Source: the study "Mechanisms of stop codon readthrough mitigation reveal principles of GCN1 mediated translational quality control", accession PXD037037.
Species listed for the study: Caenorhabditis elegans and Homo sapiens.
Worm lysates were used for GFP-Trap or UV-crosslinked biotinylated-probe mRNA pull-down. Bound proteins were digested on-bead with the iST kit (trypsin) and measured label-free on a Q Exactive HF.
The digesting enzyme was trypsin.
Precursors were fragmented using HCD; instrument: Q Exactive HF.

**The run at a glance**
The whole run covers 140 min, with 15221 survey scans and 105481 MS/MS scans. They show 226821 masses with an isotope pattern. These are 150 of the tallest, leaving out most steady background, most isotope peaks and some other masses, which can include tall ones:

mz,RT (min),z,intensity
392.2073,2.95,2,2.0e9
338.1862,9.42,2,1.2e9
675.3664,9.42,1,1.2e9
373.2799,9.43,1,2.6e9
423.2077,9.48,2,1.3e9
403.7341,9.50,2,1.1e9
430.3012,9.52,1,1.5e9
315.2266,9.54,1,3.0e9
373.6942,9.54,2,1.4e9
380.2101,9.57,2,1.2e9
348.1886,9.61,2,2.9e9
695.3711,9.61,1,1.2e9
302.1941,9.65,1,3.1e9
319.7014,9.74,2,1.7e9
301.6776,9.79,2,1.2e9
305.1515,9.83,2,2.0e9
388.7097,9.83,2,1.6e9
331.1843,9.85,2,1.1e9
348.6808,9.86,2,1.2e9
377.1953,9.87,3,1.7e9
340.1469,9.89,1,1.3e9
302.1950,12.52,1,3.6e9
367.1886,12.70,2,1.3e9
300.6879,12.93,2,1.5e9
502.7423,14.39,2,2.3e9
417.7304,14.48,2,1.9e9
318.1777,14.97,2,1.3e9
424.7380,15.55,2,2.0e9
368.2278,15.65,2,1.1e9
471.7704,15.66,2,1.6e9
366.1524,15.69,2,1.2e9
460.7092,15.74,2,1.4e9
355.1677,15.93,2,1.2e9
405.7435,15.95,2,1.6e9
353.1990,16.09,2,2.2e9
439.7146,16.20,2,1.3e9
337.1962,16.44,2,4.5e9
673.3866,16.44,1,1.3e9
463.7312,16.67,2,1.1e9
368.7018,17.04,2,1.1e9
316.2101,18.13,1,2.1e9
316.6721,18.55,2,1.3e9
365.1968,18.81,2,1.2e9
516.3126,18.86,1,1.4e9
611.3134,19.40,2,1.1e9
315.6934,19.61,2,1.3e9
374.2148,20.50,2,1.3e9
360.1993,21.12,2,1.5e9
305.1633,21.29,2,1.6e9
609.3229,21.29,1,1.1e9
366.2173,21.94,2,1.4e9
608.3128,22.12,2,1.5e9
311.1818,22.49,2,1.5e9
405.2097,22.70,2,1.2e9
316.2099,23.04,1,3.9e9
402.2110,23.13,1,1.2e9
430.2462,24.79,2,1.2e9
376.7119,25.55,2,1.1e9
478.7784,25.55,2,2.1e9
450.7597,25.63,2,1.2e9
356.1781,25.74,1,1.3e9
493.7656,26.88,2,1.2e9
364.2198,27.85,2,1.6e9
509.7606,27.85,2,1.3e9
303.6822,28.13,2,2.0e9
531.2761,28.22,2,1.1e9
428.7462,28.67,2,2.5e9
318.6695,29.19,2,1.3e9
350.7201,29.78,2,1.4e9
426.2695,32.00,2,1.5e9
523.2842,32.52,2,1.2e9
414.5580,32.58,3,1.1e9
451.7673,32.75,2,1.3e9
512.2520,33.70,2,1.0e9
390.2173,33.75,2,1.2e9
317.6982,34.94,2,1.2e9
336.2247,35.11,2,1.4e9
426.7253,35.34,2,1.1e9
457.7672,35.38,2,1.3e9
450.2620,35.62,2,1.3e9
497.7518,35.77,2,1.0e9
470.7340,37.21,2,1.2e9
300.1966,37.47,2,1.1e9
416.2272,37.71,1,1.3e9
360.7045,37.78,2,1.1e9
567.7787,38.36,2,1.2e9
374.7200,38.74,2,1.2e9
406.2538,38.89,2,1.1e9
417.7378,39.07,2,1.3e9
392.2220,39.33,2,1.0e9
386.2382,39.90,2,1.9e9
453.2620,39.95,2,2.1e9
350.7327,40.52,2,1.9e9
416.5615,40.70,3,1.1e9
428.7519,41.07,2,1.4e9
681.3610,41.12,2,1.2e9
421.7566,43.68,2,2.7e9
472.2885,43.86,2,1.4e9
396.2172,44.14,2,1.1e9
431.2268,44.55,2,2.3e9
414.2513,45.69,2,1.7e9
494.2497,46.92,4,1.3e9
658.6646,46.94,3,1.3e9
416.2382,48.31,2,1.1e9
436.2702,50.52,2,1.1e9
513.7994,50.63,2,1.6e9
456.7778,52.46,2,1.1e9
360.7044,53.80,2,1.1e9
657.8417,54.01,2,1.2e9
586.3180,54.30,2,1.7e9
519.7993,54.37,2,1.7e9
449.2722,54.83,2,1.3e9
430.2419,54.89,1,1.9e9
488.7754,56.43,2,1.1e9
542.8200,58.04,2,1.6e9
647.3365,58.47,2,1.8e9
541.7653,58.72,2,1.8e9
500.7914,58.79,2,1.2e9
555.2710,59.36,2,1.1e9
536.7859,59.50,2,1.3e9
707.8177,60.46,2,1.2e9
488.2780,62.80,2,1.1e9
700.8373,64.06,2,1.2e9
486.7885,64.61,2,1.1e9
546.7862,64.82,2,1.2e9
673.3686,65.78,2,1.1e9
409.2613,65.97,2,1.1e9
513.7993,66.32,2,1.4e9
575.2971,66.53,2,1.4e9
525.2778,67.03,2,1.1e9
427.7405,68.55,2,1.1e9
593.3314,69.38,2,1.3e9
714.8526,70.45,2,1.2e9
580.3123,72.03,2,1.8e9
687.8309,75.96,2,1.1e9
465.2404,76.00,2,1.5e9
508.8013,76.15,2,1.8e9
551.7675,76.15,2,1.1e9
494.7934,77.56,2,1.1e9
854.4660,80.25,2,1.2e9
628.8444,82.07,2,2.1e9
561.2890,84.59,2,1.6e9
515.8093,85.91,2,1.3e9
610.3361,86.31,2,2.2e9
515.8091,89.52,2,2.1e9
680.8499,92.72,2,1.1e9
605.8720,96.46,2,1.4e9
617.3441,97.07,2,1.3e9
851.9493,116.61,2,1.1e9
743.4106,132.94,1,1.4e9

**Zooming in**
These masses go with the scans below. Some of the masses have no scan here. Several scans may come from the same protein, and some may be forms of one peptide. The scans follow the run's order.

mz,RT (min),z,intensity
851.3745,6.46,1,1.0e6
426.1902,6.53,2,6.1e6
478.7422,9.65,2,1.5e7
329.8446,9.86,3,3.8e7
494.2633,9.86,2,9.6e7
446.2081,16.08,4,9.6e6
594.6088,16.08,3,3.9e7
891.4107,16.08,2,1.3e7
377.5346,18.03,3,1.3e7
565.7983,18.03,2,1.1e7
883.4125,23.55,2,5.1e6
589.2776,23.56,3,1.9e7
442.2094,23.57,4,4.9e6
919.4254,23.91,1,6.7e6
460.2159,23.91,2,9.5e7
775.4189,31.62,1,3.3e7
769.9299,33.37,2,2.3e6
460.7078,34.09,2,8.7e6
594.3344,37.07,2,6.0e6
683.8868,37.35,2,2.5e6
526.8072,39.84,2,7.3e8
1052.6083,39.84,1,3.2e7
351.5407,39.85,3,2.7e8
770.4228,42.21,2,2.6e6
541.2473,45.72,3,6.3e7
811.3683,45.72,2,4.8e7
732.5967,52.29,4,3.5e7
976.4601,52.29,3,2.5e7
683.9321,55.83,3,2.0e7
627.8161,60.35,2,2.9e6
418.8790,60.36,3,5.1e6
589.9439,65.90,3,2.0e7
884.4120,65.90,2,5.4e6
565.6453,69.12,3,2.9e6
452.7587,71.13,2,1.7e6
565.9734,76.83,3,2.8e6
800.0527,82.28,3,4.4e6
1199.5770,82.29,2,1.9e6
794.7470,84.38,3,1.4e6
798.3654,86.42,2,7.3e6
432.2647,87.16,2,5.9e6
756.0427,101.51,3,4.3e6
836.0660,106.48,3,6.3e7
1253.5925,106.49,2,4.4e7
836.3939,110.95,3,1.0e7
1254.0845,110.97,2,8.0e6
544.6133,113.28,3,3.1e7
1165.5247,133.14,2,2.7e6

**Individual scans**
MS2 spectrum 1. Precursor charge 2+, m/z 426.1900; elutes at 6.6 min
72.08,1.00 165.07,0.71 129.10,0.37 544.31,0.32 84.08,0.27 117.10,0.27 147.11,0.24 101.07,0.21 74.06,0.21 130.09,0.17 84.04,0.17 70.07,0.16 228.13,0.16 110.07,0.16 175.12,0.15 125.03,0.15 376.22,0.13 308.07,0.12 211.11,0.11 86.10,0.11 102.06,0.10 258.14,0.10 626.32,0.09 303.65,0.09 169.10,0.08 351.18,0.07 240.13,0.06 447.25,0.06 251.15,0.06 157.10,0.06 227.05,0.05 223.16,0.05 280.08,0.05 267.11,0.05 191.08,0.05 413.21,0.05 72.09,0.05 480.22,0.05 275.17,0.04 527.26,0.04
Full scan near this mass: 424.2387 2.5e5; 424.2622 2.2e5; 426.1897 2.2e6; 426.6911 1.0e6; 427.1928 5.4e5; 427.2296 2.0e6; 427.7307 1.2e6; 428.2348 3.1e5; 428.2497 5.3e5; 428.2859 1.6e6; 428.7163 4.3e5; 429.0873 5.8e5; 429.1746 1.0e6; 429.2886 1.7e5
Candidates:
1. M[Oxidation]C[Carbamidomethyl]PATQK [99%]
Peak assignments: 129.10 y1-H2O | 544.31 y5 | 84.08 Imm-K-NH3 | 147.11 y1 | 101.07 Imm-Q | 74.06 Imm-T | 130.09 y1-NH3 | 84.04 Imm-Q-NH3 | 70.07 Imm-P | 376.22 y3 | 308.07 b2 | 258.14 y2-NH3 | 447.25 y4 | 280.08 a2 | 275.17 y2

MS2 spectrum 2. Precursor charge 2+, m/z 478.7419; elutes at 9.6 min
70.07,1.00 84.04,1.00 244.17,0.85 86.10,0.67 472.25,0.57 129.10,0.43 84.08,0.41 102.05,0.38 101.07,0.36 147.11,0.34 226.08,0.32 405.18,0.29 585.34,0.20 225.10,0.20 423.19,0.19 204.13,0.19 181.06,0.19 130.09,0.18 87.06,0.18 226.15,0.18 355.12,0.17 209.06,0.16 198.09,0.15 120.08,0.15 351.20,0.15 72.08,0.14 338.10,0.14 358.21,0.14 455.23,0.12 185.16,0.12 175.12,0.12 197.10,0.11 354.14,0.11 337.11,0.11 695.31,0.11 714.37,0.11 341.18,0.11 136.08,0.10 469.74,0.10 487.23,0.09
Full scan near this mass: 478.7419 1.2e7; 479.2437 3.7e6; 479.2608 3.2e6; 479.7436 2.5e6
Candidates:
1. QNEINNPK [99%]
Peak assignments: 70.07 Imm-P | 84.04 Imm-E-H2O | 244.17 y2 | 86.10 Imm-L/I | 472.25 y4 | 129.10 y1-H2O | 84.08 Imm-K-NH3 | 102.05 Imm-E | 101.07 a1 | 147.11 y1 | 226.08 b2-NH3 | 585.34 y5 | 225.10 b2-H2O | 130.09 y1-NH3 | 87.06 Imm-N | 226.15 y2-H2O | 355.12 b3-NH3 | 358.21 y3 | 455.23 y4-NH3 | 354.14 b3-H2O | 695.31 b6-H2O | 714.37 y6 | 341.18 y3-NH3 | 469.74 p-H2O^2

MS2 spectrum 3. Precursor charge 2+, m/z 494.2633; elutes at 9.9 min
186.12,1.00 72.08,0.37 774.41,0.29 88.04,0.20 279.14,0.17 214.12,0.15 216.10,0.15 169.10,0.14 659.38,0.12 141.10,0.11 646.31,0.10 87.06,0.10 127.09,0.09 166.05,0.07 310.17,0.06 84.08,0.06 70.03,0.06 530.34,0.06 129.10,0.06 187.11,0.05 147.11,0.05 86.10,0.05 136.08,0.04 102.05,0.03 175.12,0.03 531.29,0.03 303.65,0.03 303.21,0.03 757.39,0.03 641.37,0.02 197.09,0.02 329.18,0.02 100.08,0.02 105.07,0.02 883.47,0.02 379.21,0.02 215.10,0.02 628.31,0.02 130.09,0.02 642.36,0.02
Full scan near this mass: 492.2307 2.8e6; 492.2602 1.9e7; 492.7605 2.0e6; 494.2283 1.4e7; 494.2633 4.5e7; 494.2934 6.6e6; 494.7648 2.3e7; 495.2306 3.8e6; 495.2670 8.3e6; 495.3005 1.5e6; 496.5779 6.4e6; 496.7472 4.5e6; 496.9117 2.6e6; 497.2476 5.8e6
Candidates:
1. NVDENIRK [99%]
Peak assignments: 186.12 a2 | 72.08 Imm-V | 774.41 y6 | 88.04 Imm-D | 214.12 b2 | 659.38 y5 | 87.06 a1 | 84.08 Imm-K-NH3 | 530.34 y4 | 129.10 y1-H2O | 187.11 int(VD-CO) | 147.11 y1 | 86.10 Imm-L/I | 102.05 Imm-E | 303.21 y2 | 757.39 y6-NH3 | 641.37 y5-H2O | 197.09 b2-NH3 | 215.10 int(VD) | 130.09 y1-NH3 | 642.36 y5-NH3

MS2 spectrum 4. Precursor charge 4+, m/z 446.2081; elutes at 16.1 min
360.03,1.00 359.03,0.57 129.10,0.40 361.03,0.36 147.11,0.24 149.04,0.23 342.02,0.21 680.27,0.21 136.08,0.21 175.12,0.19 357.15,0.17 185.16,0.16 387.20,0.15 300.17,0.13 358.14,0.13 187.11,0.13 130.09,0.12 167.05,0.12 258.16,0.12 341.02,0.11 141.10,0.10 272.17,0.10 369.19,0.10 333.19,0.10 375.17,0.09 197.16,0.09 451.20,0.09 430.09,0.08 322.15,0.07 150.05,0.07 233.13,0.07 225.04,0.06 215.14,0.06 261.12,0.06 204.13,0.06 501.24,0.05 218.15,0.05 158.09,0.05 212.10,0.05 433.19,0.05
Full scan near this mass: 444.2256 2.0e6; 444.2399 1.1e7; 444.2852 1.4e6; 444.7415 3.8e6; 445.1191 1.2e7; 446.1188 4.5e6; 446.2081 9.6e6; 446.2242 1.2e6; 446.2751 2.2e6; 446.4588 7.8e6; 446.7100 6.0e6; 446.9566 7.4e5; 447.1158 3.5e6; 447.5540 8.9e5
Candidates:
1. KIEEVRDAM[Oxidation]ENEM[Oxidation]R [90%]
Peak assignments: 175.12 y1 | 387.20 y3-CH4SO | 300.17 b5^2 | 258.16 y2-CH4SO | 451.20 y3 | 322.15 y2 | 501.24 y4-CH4SO | 158.09 y1-NH3 | 433.19 y3-H2O

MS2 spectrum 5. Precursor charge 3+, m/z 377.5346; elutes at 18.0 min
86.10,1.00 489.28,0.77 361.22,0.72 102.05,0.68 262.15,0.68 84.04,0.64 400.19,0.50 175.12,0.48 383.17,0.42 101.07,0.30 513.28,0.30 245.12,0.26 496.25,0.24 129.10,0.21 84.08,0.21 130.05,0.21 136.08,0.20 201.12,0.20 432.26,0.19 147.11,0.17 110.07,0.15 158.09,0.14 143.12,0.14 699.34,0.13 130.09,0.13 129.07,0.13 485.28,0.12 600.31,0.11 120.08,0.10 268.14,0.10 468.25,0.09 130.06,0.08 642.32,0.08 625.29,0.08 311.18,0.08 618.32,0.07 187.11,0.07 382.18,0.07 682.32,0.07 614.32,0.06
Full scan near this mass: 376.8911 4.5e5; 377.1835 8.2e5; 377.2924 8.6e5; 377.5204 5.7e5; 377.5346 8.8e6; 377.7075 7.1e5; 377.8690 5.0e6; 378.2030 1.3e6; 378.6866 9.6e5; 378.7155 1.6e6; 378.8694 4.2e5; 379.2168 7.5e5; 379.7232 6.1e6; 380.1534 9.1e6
Candidates:
1. QRDLEGAVSR [99%]
Peak assignments: 86.10 Imm-L/I | 489.28 y5 | 361.22 y3 | 102.05 Imm-E | 262.15 y2 | 84.04 Imm-E-H2O | 400.19 b3 | 175.12 y1 | 383.17 b3-NH3 | 101.07 a1 | 513.28 b4 | 245.12 y2-NH3 | 496.25 b4-NH3 | 432.26 y4 | 158.09 y1-NH3 | 699.34 b6 | 129.07 int(GA) | 485.28 a4 | 600.31 y6-H2O | 268.14 b2-NH3 | 642.32 b5 | 625.29 b5-NH3 | 618.32 y6 | 187.11 int(VS) | 382.18 b3-H2O | 682.32 b6-NH3 | 614.32 a5

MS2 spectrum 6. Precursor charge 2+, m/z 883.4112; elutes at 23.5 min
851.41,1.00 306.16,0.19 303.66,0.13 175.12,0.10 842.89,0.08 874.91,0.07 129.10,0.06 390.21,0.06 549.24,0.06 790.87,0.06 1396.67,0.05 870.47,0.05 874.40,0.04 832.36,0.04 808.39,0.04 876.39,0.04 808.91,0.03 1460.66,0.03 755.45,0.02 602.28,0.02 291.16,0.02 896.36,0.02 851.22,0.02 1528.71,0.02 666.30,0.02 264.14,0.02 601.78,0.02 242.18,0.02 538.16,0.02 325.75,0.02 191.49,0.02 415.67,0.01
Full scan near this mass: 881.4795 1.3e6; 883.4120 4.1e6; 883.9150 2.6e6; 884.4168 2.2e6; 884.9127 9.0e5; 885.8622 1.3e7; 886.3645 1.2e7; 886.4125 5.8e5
Candidates:
1. KIEEVRDAM[Oxidation]ENEMR [90%]
Peak assignments: 851.41 p-CH4SO^2 | 306.16 y2 | 175.12 y1 | 874.91 p-NH3^2 | 549.24 y4 | 1396.67 b12-CH4SO | 870.47 b7 | 874.40 p-H2O^2 | 832.36 y7-CH4SO | 1460.66 b12 | 755.45 b6 | 896.36 y7 | 242.18 b2

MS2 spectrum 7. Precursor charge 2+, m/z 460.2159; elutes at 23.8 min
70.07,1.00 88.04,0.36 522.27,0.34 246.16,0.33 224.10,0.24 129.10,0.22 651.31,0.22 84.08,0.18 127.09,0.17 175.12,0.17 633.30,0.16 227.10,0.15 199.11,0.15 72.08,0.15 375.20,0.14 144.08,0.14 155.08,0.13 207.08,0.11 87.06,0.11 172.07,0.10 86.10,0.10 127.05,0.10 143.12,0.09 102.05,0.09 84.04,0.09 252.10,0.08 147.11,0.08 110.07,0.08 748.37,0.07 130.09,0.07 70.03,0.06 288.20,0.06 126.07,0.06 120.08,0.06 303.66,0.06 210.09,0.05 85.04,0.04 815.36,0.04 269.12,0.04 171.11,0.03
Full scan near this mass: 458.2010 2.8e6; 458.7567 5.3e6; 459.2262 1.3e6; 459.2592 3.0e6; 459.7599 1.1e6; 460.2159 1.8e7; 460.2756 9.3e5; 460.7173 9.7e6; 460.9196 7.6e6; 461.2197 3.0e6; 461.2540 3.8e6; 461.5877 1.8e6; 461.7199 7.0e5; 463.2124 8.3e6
Candidates:
1. NGPEFEAR [99%]
Peak assignments: 70.07 Imm-P | 522.27 y4 | 246.16 y2 | 651.31 y5 | 127.09 int(GP-CO) | 175.12 y1 | 633.30 y5-H2O | 227.10 int(PE) | 199.11 int(PE-CO) | 375.20 y3 | 144.08 a2 | 155.08 int(GP) | 87.06 a1 | 172.07 b2 | 102.05 Imm-E | 84.04 Imm-E-H2O | 252.10 b3-NH3 | 748.37 y6 | 120.08 Imm-F | 269.12 b3

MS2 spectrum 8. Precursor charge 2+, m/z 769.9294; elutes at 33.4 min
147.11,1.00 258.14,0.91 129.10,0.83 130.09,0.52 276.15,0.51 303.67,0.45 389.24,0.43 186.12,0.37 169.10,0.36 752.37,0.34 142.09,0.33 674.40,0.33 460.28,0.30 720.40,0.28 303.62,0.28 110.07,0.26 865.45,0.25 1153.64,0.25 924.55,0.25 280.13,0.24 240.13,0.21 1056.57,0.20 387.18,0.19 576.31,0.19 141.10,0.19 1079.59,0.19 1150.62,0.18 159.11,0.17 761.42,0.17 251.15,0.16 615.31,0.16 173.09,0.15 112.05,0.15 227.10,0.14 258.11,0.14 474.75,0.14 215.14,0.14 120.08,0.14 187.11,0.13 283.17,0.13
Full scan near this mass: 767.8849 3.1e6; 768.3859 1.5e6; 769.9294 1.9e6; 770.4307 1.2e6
Candidates:
1. ATEK[Carbamidomethyl]QHITLALEK [70%]
Peak assignments: 147.11 y1 | 258.14 y2-H2O | 129.10 y1-H2O | 130.09 y1-NH3 | 276.15 y2 | 389.24 y3 | 752.37 b6 | 674.40 y6 | 460.28 y4 | 110.07 Imm-H | 865.45 b7 | 924.55 y8 | 1079.59 b9 | 1150.62 b10 | 761.42 p-NH3^2 | 251.15 int(HI) | 615.31 b5 | 173.09 b2 | 474.75 b8-H2O^2 | 215.14 int(IT)

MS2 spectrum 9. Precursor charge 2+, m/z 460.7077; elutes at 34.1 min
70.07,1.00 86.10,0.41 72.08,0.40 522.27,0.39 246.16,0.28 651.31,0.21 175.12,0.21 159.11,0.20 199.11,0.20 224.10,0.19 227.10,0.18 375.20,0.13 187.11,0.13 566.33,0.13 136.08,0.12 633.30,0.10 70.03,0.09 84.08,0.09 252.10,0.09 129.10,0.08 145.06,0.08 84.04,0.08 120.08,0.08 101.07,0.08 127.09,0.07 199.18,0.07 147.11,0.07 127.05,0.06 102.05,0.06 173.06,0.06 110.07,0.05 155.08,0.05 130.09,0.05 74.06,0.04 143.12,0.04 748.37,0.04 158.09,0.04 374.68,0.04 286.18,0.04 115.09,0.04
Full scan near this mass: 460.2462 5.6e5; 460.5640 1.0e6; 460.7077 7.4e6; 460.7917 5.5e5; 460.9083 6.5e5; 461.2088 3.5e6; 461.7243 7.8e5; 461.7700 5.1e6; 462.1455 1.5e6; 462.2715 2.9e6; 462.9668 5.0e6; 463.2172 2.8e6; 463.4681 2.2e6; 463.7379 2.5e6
Against scan 7, this peptide measures about 0.98 Da heavier. Shared peaks include scan 7's y1, y2, y3, y4, y5 and y6. Shifted by that mass: scan 7's b2 to 173.06.
Candidates:
1. N[Deamidated]GPEFEAR [98%]
Peak assignments: 70.07 Imm-P | 522.27 y4 | 246.16 y2 | 651.31 y5 | 175.12 y1 | 199.11 int(PE-CO) | 227.10 int(PE) | 375.20 y3 | 633.30 y5-H2O | 252.10 b3-H2O | 145.06 a2 | 84.04 Imm-E-H2O | 120.08 Imm-F | 127.09 int(GP-CO) | 102.05 Imm-E | 173.06 b2 | 155.08 int(GP) | 748.37 y6 | 158.09 y1-NH3 | 374.68 y6^2

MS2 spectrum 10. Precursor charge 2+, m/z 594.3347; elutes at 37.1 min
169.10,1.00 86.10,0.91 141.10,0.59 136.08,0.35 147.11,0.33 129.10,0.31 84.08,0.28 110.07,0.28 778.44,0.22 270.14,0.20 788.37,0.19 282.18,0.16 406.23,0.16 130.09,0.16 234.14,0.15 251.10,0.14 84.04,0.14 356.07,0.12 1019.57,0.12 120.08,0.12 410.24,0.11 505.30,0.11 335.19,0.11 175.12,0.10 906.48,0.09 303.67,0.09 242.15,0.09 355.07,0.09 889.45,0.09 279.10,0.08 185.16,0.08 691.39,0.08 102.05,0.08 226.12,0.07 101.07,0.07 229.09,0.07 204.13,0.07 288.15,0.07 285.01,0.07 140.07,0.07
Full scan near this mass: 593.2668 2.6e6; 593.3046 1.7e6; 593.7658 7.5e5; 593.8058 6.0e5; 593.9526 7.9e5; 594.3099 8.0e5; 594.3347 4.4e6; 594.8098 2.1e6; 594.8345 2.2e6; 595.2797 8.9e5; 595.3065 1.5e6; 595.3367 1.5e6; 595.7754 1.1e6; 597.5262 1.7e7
Candidates:
1. PALQSSVVATSK [99%]
Peak assignments: 169.10 b2 | 86.10 Imm-L/I | 141.10 a2 | 147.11 y1 | 129.10 y1-H2O | 84.08 Imm-K-NH3 | 282.18 b3 | 406.23 y4 | 130.09 y1-NH3 | 234.14 y2 | 84.04 Imm-Q-NH3 | 1019.57 y10 | 410.24 b4 | 505.30 y5 | 335.19 y3 | 906.48 y9 | 242.15 int(LQ) | 889.45 y9-NH3 | 691.39 y7 | 101.07 Imm-Q

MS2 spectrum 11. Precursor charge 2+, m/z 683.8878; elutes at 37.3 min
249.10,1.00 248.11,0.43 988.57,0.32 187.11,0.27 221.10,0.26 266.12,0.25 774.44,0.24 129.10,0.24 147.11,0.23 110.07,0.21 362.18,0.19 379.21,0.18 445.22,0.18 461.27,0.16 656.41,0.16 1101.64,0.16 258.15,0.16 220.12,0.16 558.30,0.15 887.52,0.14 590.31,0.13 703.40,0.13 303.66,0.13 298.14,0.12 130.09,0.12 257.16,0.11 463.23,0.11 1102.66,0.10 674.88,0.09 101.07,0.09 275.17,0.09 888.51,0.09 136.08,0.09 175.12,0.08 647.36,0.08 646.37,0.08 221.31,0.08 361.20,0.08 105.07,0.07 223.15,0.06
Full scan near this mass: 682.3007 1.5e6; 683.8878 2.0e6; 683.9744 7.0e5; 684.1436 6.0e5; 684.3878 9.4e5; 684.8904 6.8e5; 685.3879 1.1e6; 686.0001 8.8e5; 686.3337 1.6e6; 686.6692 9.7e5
Candidates:
1. QHITLALEK[Carboxymethyl]QK [75%]
Peak assignments: 249.10 b2-NH3 | 248.11 b2-H2O | 988.57 y8 | 266.12 b2 | 774.44 y6 | 129.10 y1-H2O | 147.11 y1 | 110.07 Imm-H | 362.18 b3-NH3 | 379.21 b3 | 461.27 y3 | 1101.64 y9 | 258.15 y2-NH3 | 887.52 y7 | 590.31 y4 | 703.40 y5 | 130.09 y1-NH3 | 257.16 y2-H2O | 463.23 b4-NH3 | 674.88 p-H2O^2 | 101.07 a1 | 275.17 y2 | 647.36 b6-NH3 | 646.37 b6-H2O | 361.20 b3-H2O

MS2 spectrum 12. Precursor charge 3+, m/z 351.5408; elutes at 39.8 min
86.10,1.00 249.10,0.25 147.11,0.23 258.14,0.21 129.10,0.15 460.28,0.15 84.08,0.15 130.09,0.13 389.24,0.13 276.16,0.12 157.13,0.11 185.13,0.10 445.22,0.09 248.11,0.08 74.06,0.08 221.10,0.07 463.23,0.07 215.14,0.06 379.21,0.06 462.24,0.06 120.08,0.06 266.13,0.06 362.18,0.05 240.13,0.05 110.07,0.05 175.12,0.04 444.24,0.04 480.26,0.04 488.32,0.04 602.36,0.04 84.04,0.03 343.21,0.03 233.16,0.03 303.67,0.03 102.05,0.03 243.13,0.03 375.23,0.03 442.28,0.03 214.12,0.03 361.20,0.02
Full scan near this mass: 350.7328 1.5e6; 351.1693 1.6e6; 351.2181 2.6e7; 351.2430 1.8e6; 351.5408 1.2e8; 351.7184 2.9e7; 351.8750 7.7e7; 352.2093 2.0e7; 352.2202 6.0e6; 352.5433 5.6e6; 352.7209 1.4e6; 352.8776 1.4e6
Candidates:
1. QHITLALEK [99%]
Peak assignments: 86.10 Imm-L/I | 249.10 b2-NH3 | 147.11 y1 | 258.14 y2-H2O | 129.10 y1-H2O | 460.28 y4 | 84.08 Imm-K-NH3 | 130.09 y1-NH3 | 389.24 y3 | 276.16 y2 | 157.13 int(LA-CO) | 185.13 int(LA) | 248.11 b2-H2O | 74.06 y1^2 | 463.23 b4-NH3 | 215.14 int(IT) | 379.21 b3 | 462.24 b4-H2O | 266.13 b2 | 362.18 b3-NH3 | 110.07 Imm-H | 480.26 b4 | 84.04 Imm-E-H2O | 102.05 Imm-E | 243.13 int(LE) | 361.20 b3-H2O

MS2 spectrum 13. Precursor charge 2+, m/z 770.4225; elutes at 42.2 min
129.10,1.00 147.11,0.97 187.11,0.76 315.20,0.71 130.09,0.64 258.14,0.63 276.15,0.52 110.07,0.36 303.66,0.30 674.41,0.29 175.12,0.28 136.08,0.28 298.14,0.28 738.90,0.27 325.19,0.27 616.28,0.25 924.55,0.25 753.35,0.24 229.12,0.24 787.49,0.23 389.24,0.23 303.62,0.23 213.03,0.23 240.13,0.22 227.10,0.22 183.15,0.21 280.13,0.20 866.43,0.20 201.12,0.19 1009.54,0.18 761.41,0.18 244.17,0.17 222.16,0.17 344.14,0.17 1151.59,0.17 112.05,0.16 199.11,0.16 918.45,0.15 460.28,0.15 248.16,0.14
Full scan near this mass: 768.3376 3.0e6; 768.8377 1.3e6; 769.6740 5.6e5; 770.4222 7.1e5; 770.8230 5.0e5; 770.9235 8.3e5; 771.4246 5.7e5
Relative to scan 12, this peptide measures about 487.23 Da heavier. Shared peaks include scan 12's y1, y2, y3 and y4. Moved by the same mass: that scan's b2 to 753.35 (b6 here), b3 to 866.43 (b7 here).
Candidates:
1. ATEK[Carboxymethyl]QHITLALEK [70%]
Peak assignments: 129.10 y1-H2O | 147.11 y1 | 130.09 y1-NH3 | 258.14 y2-H2O | 276.15 y2 | 110.07 Imm-H | 674.41 y6 | 924.55 y8 | 753.35 b6 | 787.49 y7 | 389.24 y3 | 866.43 b7 | 761.41 p-H2O^2 | 1151.59 b10 | 460.28 y4

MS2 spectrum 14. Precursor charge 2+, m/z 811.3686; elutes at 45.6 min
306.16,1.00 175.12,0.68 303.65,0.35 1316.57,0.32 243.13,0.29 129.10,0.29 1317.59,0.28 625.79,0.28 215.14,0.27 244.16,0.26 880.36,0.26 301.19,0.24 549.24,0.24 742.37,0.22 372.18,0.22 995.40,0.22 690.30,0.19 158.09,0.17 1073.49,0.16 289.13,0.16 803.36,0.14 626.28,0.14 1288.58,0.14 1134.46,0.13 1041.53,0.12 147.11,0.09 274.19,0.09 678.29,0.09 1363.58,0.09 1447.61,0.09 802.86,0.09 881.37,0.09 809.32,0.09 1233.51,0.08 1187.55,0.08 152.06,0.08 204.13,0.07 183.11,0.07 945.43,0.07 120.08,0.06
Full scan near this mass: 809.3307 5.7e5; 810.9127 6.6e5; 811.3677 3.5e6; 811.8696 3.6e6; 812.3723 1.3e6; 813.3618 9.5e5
Relative to scan 6, the neutral mass is about 144.09 Da lighter. Shared peaks include that scan's y1, y2 and y4. Moved by the same mass: scan 6's b12 to 1316.57 (b11 here).
Candidates:
1. IEEVRDAMENEMR [99%]
Peak assignments: 306.16 y2 | 175.12 y1 | 1316.57 b11 | 243.13 b2 | 625.79 y10^2 | 215.14 a2 | 880.36 y7 | 549.24 y4 | 742.37 b6 | 372.18 b3 | 995.40 y8 | 690.30 y11^2 | 158.09 y1-NH3 | 1073.49 b9 | 289.13 y2-NH3 | 803.36 p-NH3^2+i | 1288.58 a11 | 1134.46 y9-NH3 | 678.29 y5 | 1447.61 b12 | 802.86 p-NH3^2 | 809.32 y6 | 1233.51 y10-NH3 | 1187.55 b10

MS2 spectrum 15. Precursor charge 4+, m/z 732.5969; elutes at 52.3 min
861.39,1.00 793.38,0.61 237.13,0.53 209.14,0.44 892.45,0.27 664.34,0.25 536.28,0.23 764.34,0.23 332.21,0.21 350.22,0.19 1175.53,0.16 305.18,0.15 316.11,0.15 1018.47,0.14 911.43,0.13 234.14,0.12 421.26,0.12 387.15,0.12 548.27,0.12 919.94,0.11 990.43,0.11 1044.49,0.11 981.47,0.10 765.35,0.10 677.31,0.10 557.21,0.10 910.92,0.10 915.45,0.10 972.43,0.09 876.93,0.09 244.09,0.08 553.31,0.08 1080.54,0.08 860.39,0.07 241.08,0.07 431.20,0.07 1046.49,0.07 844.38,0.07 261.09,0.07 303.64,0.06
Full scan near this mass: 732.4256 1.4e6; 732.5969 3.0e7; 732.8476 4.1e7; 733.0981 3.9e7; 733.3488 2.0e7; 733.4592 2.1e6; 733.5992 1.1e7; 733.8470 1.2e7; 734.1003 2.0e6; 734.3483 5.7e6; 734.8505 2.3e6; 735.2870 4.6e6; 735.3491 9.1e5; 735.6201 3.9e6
Candidates:
1. HVIADQEVMETNRVESVEPSENEASK [99%]
Peak assignments: 861.39 y8 | 793.38 b7 | 237.13 b2 | 209.14 a2 | 892.45 b8 | 664.34 b6 | 536.28 b5 | 764.34 y7 | 332.21 b3-H2O | 350.22 b3 | 305.18 y3 | 911.43 b16-NH3^2 | 234.14 y2 | 421.26 b4 | 548.27 y5 | 919.94 b16^2 | 990.43 y9 | 677.31 y6 | 972.43 y9-H2O | 244.09 int(DQ) | 431.20 y8^2 | 261.09 int(ME)

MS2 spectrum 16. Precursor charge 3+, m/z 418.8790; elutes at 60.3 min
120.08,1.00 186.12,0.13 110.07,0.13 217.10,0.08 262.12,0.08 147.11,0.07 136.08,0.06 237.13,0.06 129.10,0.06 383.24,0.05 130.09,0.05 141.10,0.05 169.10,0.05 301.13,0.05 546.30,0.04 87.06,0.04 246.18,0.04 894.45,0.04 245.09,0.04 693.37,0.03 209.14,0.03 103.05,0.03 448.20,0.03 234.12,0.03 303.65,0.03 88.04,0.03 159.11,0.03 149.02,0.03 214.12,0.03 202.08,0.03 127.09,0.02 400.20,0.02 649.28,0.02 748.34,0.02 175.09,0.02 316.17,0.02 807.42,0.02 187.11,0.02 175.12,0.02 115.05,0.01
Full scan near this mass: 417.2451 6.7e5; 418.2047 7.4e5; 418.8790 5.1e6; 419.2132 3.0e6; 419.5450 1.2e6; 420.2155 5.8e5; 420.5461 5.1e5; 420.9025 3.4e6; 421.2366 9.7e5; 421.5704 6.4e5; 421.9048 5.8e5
Candidates:
1. FNVSNFYHVK [99%]
Peak assignments: 120.08 Imm-F | 186.12 int(NV-CO) | 110.07 Imm-H | 262.12 b2 | 147.11 y1 | 136.08 Imm-Y | 237.13 int(HV) | 129.10 y1-H2O | 383.24 y3 | 130.09 y1-NH3 | 169.10 int(VS-H2O) | 301.13 int(YH) | 546.30 y4 | 87.06 Imm-N | 246.18 y2 | 894.45 y7 | 245.09 b2-NH3 | 693.37 y5 | 209.14 int(HV-CO) | 448.20 int(FYH) | 234.12 a2 | 159.11 int(VS-CO) | 214.12 int(NV) | 202.08 int(SN) | 400.20 int(YHV) | 807.42 y6 | 187.11 int(VS)

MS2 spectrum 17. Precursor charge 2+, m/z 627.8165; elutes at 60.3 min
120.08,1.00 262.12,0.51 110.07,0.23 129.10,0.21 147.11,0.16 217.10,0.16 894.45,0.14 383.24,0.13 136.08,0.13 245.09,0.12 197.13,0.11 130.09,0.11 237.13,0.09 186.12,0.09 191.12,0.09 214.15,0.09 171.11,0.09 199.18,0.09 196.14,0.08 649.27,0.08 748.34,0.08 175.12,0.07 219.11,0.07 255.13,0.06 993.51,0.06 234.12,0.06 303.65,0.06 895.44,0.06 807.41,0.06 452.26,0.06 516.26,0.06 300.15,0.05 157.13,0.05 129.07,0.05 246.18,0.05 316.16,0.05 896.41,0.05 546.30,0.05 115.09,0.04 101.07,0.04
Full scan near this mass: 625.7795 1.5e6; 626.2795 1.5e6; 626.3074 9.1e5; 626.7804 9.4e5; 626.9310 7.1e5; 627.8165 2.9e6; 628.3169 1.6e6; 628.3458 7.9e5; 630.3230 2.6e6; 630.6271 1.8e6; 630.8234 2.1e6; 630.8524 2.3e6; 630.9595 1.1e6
Same neutral mass as scan 16, in a different charge state and at about the same time. The peaks in common include scan 16's b2, y1, y2, y3, y4, y6 and y7.
Candidates:
1. FNVSNFYHVK [99%]
Peak assignments: 120.08 Imm-F | 262.12 b2 | 110.07 Imm-H | 129.10 y1-H2O | 147.11 y1 | 894.45 y7 | 383.24 y3 | 136.08 Imm-Y | 245.09 b2-NH3 | 130.09 y1-NH3 | 237.13 int(HV) | 993.51 y8 | 234.12 a2 | 807.41 y6 | 246.18 y2 | 546.30 y4

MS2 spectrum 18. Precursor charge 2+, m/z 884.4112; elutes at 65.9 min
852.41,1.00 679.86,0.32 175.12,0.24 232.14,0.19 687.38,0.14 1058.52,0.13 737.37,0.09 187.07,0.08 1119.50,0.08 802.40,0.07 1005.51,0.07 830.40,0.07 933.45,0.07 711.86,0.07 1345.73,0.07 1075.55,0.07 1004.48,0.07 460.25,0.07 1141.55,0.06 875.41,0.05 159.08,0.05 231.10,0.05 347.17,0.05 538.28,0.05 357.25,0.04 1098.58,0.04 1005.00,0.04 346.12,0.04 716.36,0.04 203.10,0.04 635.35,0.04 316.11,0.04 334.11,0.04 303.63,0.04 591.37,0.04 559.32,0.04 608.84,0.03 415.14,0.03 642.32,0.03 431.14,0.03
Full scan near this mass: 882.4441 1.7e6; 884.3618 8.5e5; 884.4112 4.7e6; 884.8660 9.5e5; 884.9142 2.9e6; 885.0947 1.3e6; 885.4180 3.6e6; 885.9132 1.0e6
Candidates:
1. TEDSLM[Oxidation]PEEEFLRR [90%]
Peak assignments: 852.41 p-CH4SO^2 | 679.86 y11-CH4SO^2 | 175.12 y1 | 1058.52 y8-NH3 | 711.86 y11^2 | 1075.55 y8 | 875.41 p-H2O^2 | 231.10 b2 | 538.28 y8^2 | 346.12 b3 | 203.10 a2 | 591.37 y4 | 415.14 b4-H2O
Another precursor seems to contribute: DAEDAM[Oxidation]DAMDGAVLDGR, 2+, precursor 884.36. Ions: 187.07 b2 | 232.14 y2 | 316.11 b3 | 347.17 y3 | 431.14 b4 | 460.25 y4 | 559.32 y5 | 687.38 y7 | 802.40 y8 | 933.45 y9 | 1004.48 y10 | 1119.50 y11

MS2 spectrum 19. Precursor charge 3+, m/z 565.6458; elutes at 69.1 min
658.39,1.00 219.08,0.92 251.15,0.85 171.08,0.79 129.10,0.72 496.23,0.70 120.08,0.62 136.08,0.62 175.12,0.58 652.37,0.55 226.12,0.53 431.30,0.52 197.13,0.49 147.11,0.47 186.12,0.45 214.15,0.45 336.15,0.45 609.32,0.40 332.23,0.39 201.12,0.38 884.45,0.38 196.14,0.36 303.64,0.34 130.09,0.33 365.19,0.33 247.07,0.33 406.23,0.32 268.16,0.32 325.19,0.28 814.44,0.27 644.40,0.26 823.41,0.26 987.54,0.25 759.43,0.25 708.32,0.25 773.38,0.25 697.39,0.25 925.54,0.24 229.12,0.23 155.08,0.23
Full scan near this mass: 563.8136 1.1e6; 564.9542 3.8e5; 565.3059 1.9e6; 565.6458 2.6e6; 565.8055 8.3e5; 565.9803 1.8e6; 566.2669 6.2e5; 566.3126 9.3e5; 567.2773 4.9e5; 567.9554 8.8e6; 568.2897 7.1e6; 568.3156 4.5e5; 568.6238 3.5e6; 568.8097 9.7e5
Candidates:
1. LHNMIVDLDNVVK[Carbamidomethyl]K [90%]
Peak assignments: 251.15 b2 | 129.10 y1-H2O | 496.23 b4 | 431.30 y3 | 147.11 y1 | 609.32 b5 | 332.23 y2 | 130.09 y1-NH3 | 365.19 b3 | 644.40 y5 | 823.41 b7 | 987.54 y8 | 759.43 y6

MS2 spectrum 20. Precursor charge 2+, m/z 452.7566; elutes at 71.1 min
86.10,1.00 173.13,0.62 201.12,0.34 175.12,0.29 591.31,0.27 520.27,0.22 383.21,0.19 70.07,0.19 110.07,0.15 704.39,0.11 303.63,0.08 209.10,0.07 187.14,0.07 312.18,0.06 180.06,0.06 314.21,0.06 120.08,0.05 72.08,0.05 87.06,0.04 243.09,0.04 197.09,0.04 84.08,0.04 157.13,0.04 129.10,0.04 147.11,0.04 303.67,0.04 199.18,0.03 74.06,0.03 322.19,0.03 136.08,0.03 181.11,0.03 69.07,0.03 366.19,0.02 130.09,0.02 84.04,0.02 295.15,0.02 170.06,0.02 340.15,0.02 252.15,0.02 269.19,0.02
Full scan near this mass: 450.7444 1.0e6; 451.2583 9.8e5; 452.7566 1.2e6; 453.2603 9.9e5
Candidates:
1. SLIAHAHR [99%]
Peak assignments: 86.10 Imm-L/I | 173.13 a2 | 201.12 b2 | 175.12 y1 | 591.31 y5 | 520.27 y4 | 383.21 y3 | 110.07 Imm-H | 704.39 y6 | 209.10 int(AH) | 312.18 y2 | 314.21 b3 | 322.19 int(IAH) | 181.11 int(AH-CO) | 366.19 y3-NH3 | 295.15 y2-NH3

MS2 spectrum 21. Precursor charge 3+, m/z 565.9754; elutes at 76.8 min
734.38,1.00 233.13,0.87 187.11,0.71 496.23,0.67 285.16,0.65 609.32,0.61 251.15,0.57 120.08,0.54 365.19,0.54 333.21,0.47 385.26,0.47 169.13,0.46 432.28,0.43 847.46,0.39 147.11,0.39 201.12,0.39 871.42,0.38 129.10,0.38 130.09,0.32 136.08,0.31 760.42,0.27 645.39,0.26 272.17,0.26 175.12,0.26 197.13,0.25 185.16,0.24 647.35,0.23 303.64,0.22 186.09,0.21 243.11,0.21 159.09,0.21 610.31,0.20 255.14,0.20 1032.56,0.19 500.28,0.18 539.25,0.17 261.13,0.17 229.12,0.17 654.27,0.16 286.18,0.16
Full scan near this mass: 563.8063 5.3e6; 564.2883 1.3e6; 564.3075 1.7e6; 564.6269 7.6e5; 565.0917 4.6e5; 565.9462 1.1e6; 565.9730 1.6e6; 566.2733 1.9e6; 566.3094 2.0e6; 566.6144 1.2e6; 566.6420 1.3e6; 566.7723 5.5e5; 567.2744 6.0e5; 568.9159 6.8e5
Against scan 19, this peptide measures about 0.99 Da heavier. The peaks in common include that scan's b2, b3, b4, b5 and y1. Shifted by that mass: scan 19's y2 to 333.21, y3 to 432.28, y5 to 645.39, y6 to 760.42.
Candidates:
1. LHNMIVDLDNVVK[Carboxymethyl]K [75%]
Peak assignments: 496.23 b4 | 609.32 b5 | 251.15 b2 | 365.19 b3 | 333.21 y2 | 432.28 y3 | 147.11 y1 | 129.10 y1-H2O | 130.09 y1-NH3 | 760.42 y6 | 645.39 y5

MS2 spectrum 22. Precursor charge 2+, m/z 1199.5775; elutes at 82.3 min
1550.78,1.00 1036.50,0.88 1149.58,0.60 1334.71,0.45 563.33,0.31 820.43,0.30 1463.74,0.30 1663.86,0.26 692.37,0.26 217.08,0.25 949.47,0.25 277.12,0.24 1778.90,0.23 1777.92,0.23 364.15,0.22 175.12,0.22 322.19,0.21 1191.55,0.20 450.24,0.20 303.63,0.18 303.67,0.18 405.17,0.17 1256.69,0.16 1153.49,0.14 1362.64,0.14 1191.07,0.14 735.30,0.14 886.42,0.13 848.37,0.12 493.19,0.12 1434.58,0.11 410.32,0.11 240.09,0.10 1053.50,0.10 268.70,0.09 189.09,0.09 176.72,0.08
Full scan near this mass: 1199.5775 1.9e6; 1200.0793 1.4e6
Candidates:
1. SEFEQNLSEK[Carbamidomethyl]LSEQELQFR [90%]
Peak assignments: 1550.78 y12 | 1036.50 y8 | 1149.58 y9 | 1334.71 y10 | 563.33 y4 | 820.43 y6 | 1463.74 y11 | 1663.86 y13 | 692.37 y5 | 217.08 b2 | 949.47 y7 | 277.12 int(EF) | 1777.92 y14 | 364.15 b3 | 175.12 y1 | 322.19 y2 | 450.24 y3 | 405.17 int(FEQ) | 1362.64 b11 | 1191.07 p-NH3^2 | 735.30 b6 | 848.37 b7 | 493.19 b4 | 189.09 a2

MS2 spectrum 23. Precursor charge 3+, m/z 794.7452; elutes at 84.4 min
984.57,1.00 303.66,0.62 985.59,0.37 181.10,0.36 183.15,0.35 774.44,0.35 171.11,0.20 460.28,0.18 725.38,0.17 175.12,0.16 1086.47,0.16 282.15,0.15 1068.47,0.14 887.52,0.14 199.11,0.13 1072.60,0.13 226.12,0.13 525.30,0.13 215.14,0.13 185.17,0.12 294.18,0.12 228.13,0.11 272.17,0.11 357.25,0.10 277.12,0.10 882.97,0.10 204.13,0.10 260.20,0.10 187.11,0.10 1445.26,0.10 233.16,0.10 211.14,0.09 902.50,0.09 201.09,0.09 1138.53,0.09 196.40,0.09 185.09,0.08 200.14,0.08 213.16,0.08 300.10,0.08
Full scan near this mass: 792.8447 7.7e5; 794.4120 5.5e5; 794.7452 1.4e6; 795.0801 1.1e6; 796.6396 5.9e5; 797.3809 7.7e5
Candidates:
1. YSMKTSSAETPTIPLGSAVEAIK via the M+1 peak [90%]
Peak assignments: 984.57 y10 | 774.44 y8 | 460.28 y4 | 1086.47 b10 | 1068.47 b10-H2O | 887.52 y9 | 525.30 int(PLGSAV) | 260.20 y2

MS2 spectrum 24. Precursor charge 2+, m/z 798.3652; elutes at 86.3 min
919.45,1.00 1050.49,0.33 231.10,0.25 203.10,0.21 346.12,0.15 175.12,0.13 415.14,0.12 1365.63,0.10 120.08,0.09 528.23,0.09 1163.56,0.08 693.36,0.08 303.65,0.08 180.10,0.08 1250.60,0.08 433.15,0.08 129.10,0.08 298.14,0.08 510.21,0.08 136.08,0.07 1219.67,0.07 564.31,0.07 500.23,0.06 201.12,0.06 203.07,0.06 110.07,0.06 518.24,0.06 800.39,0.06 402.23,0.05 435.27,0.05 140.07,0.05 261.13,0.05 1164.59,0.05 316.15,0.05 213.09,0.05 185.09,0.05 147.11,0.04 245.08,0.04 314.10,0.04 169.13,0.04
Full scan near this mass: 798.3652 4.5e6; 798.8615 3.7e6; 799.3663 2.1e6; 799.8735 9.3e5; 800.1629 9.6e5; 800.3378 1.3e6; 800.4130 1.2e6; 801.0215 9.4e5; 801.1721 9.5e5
Against scan 18, the neutral mass is about 172.09 Da lighter. Shared peaks include scan 18's b2, b3 and y1.
Candidates:
1. TEDSLMPEEEFLR [99%]
Peak assignments: 919.45 y7 | 1050.49 y8 | 231.10 b2 | 203.10 a2 | 346.12 b3 | 175.12 y1 | 415.14 b4-H2O | 1365.63 y11 | 120.08 Imm-F | 528.23 b5-H2O | 1163.56 y9 | 693.36 y5 | 1250.60 y10 | 433.15 b4 | 298.14 int(DSL-H2O) | 564.31 y4 | 201.12 int(SL) | 203.07 int(DS) | 435.27 y3 | 316.15 int(DSL) | 213.09 b2-H2O | 245.08 int(ED)

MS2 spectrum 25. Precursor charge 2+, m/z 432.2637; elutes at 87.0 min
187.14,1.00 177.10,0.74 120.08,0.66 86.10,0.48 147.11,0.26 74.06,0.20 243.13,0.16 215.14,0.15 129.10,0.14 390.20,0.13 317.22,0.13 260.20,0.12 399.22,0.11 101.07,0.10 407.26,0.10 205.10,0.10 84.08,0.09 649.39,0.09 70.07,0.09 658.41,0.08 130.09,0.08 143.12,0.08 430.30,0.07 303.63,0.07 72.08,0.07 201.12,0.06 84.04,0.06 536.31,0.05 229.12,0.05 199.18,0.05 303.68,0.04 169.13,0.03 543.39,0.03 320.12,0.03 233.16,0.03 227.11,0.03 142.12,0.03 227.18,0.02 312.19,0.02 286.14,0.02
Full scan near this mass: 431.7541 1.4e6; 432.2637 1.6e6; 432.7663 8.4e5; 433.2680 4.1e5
Candidates:
1. TLLEFLK [90%]
2. TIIEFIK [5%]
Peak assignments, taking the likeliest candidate: 187.14 a2 | 120.08 Imm-F | 86.10 Imm-L/I | 147.11 y1 | 74.06 a1 | 243.13 int(LE) | 215.14 b2 | 129.10 y1-H2O | 390.20 int(LEF) | 260.20 y2 | 407.26 y3 | 84.08 Imm-K-NH3 | 649.39 y5 | 130.09 y1-NH3 | 84.04 Imm-E-H2O | 536.31 y4 | 199.18 int(LL-CO) | 227.18 int(LL)

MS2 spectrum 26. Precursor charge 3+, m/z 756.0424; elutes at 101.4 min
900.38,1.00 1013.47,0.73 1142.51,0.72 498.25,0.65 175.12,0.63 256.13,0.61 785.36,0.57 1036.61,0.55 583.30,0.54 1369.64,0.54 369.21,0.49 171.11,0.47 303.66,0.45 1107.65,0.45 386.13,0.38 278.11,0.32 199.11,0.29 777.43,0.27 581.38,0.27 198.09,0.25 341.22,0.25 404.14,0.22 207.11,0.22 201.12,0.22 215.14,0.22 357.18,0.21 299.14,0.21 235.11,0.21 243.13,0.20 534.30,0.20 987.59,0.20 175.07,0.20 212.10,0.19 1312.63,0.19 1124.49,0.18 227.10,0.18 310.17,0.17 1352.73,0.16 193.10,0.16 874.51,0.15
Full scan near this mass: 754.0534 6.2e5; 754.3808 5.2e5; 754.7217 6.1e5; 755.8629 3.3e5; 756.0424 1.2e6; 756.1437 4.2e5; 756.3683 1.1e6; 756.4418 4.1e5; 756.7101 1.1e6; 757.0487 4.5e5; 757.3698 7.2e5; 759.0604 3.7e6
Candidates:
1. DSNSLAYYNMAN[Deamidated]GAVIHLALK [80%]
Peak assignments: 1036.61 y10 | 1107.65 y11 | 386.13 b4-H2O | 581.38 y5 | 404.14 b4 | 175.07 a2 | 1352.73 y13

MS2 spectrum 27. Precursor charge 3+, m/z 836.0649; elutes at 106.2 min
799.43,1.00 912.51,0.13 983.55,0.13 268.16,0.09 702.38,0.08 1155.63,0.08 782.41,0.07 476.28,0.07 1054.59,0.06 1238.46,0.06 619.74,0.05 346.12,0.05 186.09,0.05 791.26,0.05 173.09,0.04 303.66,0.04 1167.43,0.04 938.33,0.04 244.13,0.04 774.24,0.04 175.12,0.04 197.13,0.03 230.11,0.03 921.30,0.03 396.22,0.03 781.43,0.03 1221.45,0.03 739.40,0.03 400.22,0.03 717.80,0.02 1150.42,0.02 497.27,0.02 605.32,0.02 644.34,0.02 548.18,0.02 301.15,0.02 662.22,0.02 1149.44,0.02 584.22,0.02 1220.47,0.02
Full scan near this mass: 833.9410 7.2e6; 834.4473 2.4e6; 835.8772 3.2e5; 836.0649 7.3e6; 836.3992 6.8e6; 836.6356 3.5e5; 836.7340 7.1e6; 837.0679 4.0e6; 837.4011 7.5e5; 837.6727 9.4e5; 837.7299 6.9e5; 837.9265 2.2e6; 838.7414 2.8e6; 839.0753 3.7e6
Candidates:
1. ANC[Carbamidomethyl]SDNEFTQALTAAIPPESLTR [99%]
Peak assignments: 799.43 y7 | 912.51 y8 | 983.55 y9 | 702.38 y6 | 1155.63 y11 | 782.41 y7-NH3 | 476.28 y4 | 1054.59 y10 | 1238.46 b11 | 346.12 b3 | 186.09 b2 | 791.26 b7 | 173.09 int(TA) | 1167.43 b10 | 938.33 b8 | 244.13 int(TAA) | 774.24 b7-NH3 | 175.12 y1 | 230.11 int(TQ) | 921.30 b8-NH3 | 781.43 y7-H2O | 1221.45 b11-NH3 | 400.22 y7^2 | 1150.42 b10-NH3 | 605.32 y5 | 548.18 b5 | 301.15 int(TQA) | 662.22 b6 | 1149.44 b10-H2O | 1220.47 b11-H2O

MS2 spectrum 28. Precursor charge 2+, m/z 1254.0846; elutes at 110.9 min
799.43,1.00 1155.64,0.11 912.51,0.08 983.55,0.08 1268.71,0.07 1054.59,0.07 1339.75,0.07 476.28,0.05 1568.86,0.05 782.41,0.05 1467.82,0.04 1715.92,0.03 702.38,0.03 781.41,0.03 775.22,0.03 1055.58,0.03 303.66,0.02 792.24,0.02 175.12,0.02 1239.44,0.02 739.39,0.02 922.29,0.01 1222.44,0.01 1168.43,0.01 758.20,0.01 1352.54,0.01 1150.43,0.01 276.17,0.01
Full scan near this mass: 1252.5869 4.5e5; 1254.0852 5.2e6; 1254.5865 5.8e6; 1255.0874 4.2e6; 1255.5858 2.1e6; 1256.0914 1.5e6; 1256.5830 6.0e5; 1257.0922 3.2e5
Against scan 27, this peptide measures about 0.98 Da heavier. Recurring here: that scan's y1, y4, y6, y7, y8, y9, y10 and y11. Moved by the same mass: that scan's b7 to 792.24, b10 to 1168.43.
Candidates:
1. AN[Deamidated]C[Carbamidomethyl]SDNEFTQALTAAIPPESLTR [70%]
2. ANC[Carbamidomethyl]SDN[Deamidated]EFTQALTAAIPPESLTR [25%]
Peak assignments, taking the likeliest candidate: 799.43 y7 | 1155.64 y11 | 912.51 y8 | 983.55 y9 | 1268.71 y12 | 1054.59 y10 | 1339.75 y13 | 476.28 y4 | 1568.86 y15 | 782.41 y7-NH3 | 1467.82 y14 | 1715.92 y16 | 702.38 y6 | 781.41 y7-H2O | 775.22 b7-NH3 | 792.24 b7 | 175.12 y1 | 922.29 b8-NH3 | 1168.43 b10 | 1352.54 b12 | 276.17 y2

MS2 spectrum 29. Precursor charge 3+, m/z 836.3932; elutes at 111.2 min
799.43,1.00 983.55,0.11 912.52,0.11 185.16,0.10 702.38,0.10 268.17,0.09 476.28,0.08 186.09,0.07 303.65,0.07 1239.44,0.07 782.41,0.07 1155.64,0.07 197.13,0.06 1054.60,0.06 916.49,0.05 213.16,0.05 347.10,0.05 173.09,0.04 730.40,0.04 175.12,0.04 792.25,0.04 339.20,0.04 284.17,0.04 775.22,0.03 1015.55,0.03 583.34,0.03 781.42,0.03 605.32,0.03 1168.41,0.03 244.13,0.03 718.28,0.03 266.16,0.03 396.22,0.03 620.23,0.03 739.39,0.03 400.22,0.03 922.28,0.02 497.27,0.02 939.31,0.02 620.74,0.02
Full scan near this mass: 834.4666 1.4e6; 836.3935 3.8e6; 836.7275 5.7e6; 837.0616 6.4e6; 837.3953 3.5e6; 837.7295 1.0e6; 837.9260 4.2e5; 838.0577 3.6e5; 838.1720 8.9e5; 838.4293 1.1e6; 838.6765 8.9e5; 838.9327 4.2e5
Relative to scan 27, the neutral mass is about 0.98 Da heavier. Recurring here: that scan's y4, y5, y6, y7, y7^2, y8, y9 and y11. Shifted by that mass: scan 27's b3 to 347.10, b7 to 792.25, b8 to 939.31, b10 to 1168.41, b11 to 1239.44.
Candidates:
1. AN[Deamidated]C[Carbamidomethyl]SDNEFTQALTAAIPPESLTR [70%]
2. ANC[Carbamidomethyl]SDN[Deamidated]EFTQALTAAIPPESLTR [25%]
Peak assignments, taking the likeliest candidate: 799.43 y7 | 983.55 y9 | 912.52 y8 | 702.38 y6 | 476.28 y4 | 1239.44 b11 | 782.41 y7-NH3 | 1155.64 y11 | 347.10 b3 | 173.09 int(TA) | 175.12 y1 | 792.25 b7 | 775.22 b7-NH3 | 781.42 y7-H2O | 605.32 y5 | 1168.41 b10 | 244.13 int(TAA) | 400.22 y7^2 | 922.28 b8-NH3 | 939.31 b8

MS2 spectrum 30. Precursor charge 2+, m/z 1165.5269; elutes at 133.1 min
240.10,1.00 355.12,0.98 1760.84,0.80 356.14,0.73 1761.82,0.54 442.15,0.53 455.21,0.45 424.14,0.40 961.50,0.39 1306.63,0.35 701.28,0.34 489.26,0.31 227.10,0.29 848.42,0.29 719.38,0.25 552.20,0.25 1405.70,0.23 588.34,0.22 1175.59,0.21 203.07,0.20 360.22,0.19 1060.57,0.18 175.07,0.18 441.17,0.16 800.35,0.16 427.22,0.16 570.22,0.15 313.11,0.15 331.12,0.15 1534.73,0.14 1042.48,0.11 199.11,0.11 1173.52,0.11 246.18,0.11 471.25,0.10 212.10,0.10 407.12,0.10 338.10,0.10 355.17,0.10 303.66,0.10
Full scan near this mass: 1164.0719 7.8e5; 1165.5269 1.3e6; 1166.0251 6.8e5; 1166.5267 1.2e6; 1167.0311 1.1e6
Candidates:
1. [Gln->pyro-Glu]-QQDSQPEEVMDVLEMVENVK [99%]
Peak assignments: 240.10 b2 | 355.12 b3 | 1760.84 y15 | 356.14 int(PEE) | 442.15 b4 | 455.21 int(PEEV) | 424.14 b4-H2O | 961.50 y8 | 1306.63 y11 | 701.28 int(PEEVMD) | 489.26 y4 | 227.10 int(PE) | 848.42 y7 | 719.38 y6 | 552.20 b5-H2O | 1405.70 y12 | 588.34 y5 | 1175.59 y10 | 203.07 int(DS) | 360.22 y3 | 1060.57 y9 | 175.07 int(DS-CO) | 570.22 b5 | 313.11 int(QDS-H2O) | 331.12 int(QDS) | 1534.73 y13 | 199.11 int(PE-CO) | 246.18 y2 | 471.25 y4-H2O | 212.10 a2 | 338.10 b3-NH3

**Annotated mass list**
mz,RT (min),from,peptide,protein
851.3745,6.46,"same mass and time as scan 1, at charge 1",M[Oxidation]C[Carbamidomethyl]PATQK,PNN
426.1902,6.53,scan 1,M[Oxidation]C[Carbamidomethyl]PATQK,PNN
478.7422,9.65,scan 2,QNEINNPK,SF3A1
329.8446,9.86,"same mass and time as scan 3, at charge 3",NVDENIRK,PNN
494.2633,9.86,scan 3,NVDENIRK,PNN
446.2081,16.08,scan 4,KIEEVRDAM[Oxidation]ENEM[Oxidation]R,IMMT
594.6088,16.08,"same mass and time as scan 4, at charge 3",KIEEVRDAM[Oxidation]ENEM[Oxidation]R,IMMT
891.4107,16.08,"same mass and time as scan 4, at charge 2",KIEEVRDAM[Oxidation]ENEM[Oxidation]R,IMMT
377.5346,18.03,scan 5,QRDLEGAVSR,PNN
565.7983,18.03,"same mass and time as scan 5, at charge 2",QRDLEGAVSR,PNN
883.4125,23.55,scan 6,KIEEVRDAM[Oxidation]ENEMR,IMMT
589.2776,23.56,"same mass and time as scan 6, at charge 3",KIEEVRDAM[Oxidation]ENEMR,IMMT
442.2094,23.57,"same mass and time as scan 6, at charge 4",KIEEVRDAM[Oxidation]ENEMR,IMMT
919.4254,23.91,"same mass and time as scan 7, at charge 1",NGPEFEAR,SF3A1
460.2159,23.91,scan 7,NGPEFEAR,SF3A1
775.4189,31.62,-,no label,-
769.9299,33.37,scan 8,ATEK[Carbamidomethyl]QHITLALEK (uncertain),"IMMT, if the peptide is right"
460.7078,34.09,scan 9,N[Deamidated]GPEFEAR,SF3A1
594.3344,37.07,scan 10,PALQSSVVATSK,PNN
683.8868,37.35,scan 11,QHITLALEK[Carboxymethyl]QK (uncertain),"IMMT, if the peptide is right"
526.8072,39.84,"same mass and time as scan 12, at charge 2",QHITLALEK,IMMT
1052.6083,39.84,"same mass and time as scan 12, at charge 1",QHITLALEK,IMMT
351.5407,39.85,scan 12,QHITLALEK,IMMT
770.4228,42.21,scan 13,ATEK[Carboxymethyl]QHITLALEK (uncertain),"IMMT, if the peptide is right"
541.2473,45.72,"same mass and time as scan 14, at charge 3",IEEVRDAMENEMR,IMMT
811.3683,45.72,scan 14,IEEVRDAMENEMR,IMMT
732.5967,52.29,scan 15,HVIADQEVMETNRVESVEPSENEASK,PNN
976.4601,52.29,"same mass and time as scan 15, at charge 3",HVIADQEVMETNRVESVEPSENEASK,PNN
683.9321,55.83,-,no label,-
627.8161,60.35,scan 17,FNVSNFYHVK,PPIL2
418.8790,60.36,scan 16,FNVSNFYHVK,PPIL2
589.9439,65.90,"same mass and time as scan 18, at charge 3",TEDSLM[Oxidation]PEEEFLRR,SF3A1
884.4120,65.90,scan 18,TEDSLM[Oxidation]PEEEFLRR,SF3A1
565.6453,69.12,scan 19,LHNMIVDLDNVVK[Carbamidomethyl]K,IMMT
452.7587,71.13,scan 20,SLIAHAHR,IMMT
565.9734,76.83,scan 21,LHNMIVDLDNVVK[Carboxymethyl]K (uncertain),"IMMT, if the peptide is right"
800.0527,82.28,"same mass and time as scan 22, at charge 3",SEFEQNLSEK[Carbamidomethyl]LSEQELQFR,IMMT
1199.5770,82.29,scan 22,SEFEQNLSEK[Carbamidomethyl]LSEQELQFR,IMMT
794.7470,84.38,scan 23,YSMKTSSAETPTIPLGSAVEAIK via the M+1 peak,IMMT
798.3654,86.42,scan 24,TEDSLMPEEEFLR,SF3A1
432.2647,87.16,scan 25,TLLEFLK,EIF2B1
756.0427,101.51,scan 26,DSNSLAYYNMAN[Deamidated]GAVIHLALK (uncertain),"SF3A1, if the peptide is right"
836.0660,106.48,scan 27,ANC[Carbamidomethyl]SDNEFTQALTAAIPPESLTR,IMMT
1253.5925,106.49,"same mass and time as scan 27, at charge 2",ANC[Carbamidomethyl]SDNEFTQALTAAIPPESLTR,IMMT
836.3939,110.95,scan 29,AN[Deamidated]C[Carbamidomethyl]SDNEFTQALTAAIPPESLTR (site uncertain),IMMT
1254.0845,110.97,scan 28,AN[Deamidated]C[Carbamidomethyl]SDNEFTQALTAAIPPESLTR (site uncertain),IMMT
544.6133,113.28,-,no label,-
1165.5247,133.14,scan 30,[Gln->pyro-Glu]-QQDSQPEEVMDVLEMVENVK,PNN

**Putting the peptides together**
- Scans 1, 3, 5, 10, 15 and 30: 6 peptides of Pinin (PNN, Q9H307, Homo sapiens). These scans cover residues 21-28, 76-85, 110-121, 248-254 and 378-423 of its 717 residues.
- Scans 2, 7, 9, 18 and 24: 4 peptides of Splicing factor 3A subunit 1 (SF3A1, Q15459, Homo sapiens). These scans cover residues 63-70, 73-80 and 687-700 of its 793 residues. Scan 26 may belong here too.
- Scans 4, 6, 12, 14, 19, 20, 22, 23, 27, 28 and 29: 8 peptides of MICOS complex subunit MIC60 (IMMT, Q16891, Homo sapiens). These scans cover residues 331-344, 403-410, 428-436, 467-480, 507-525 and 578-623 of its 758 residues. Scans 8, 11, 13 and 21 may belong here too.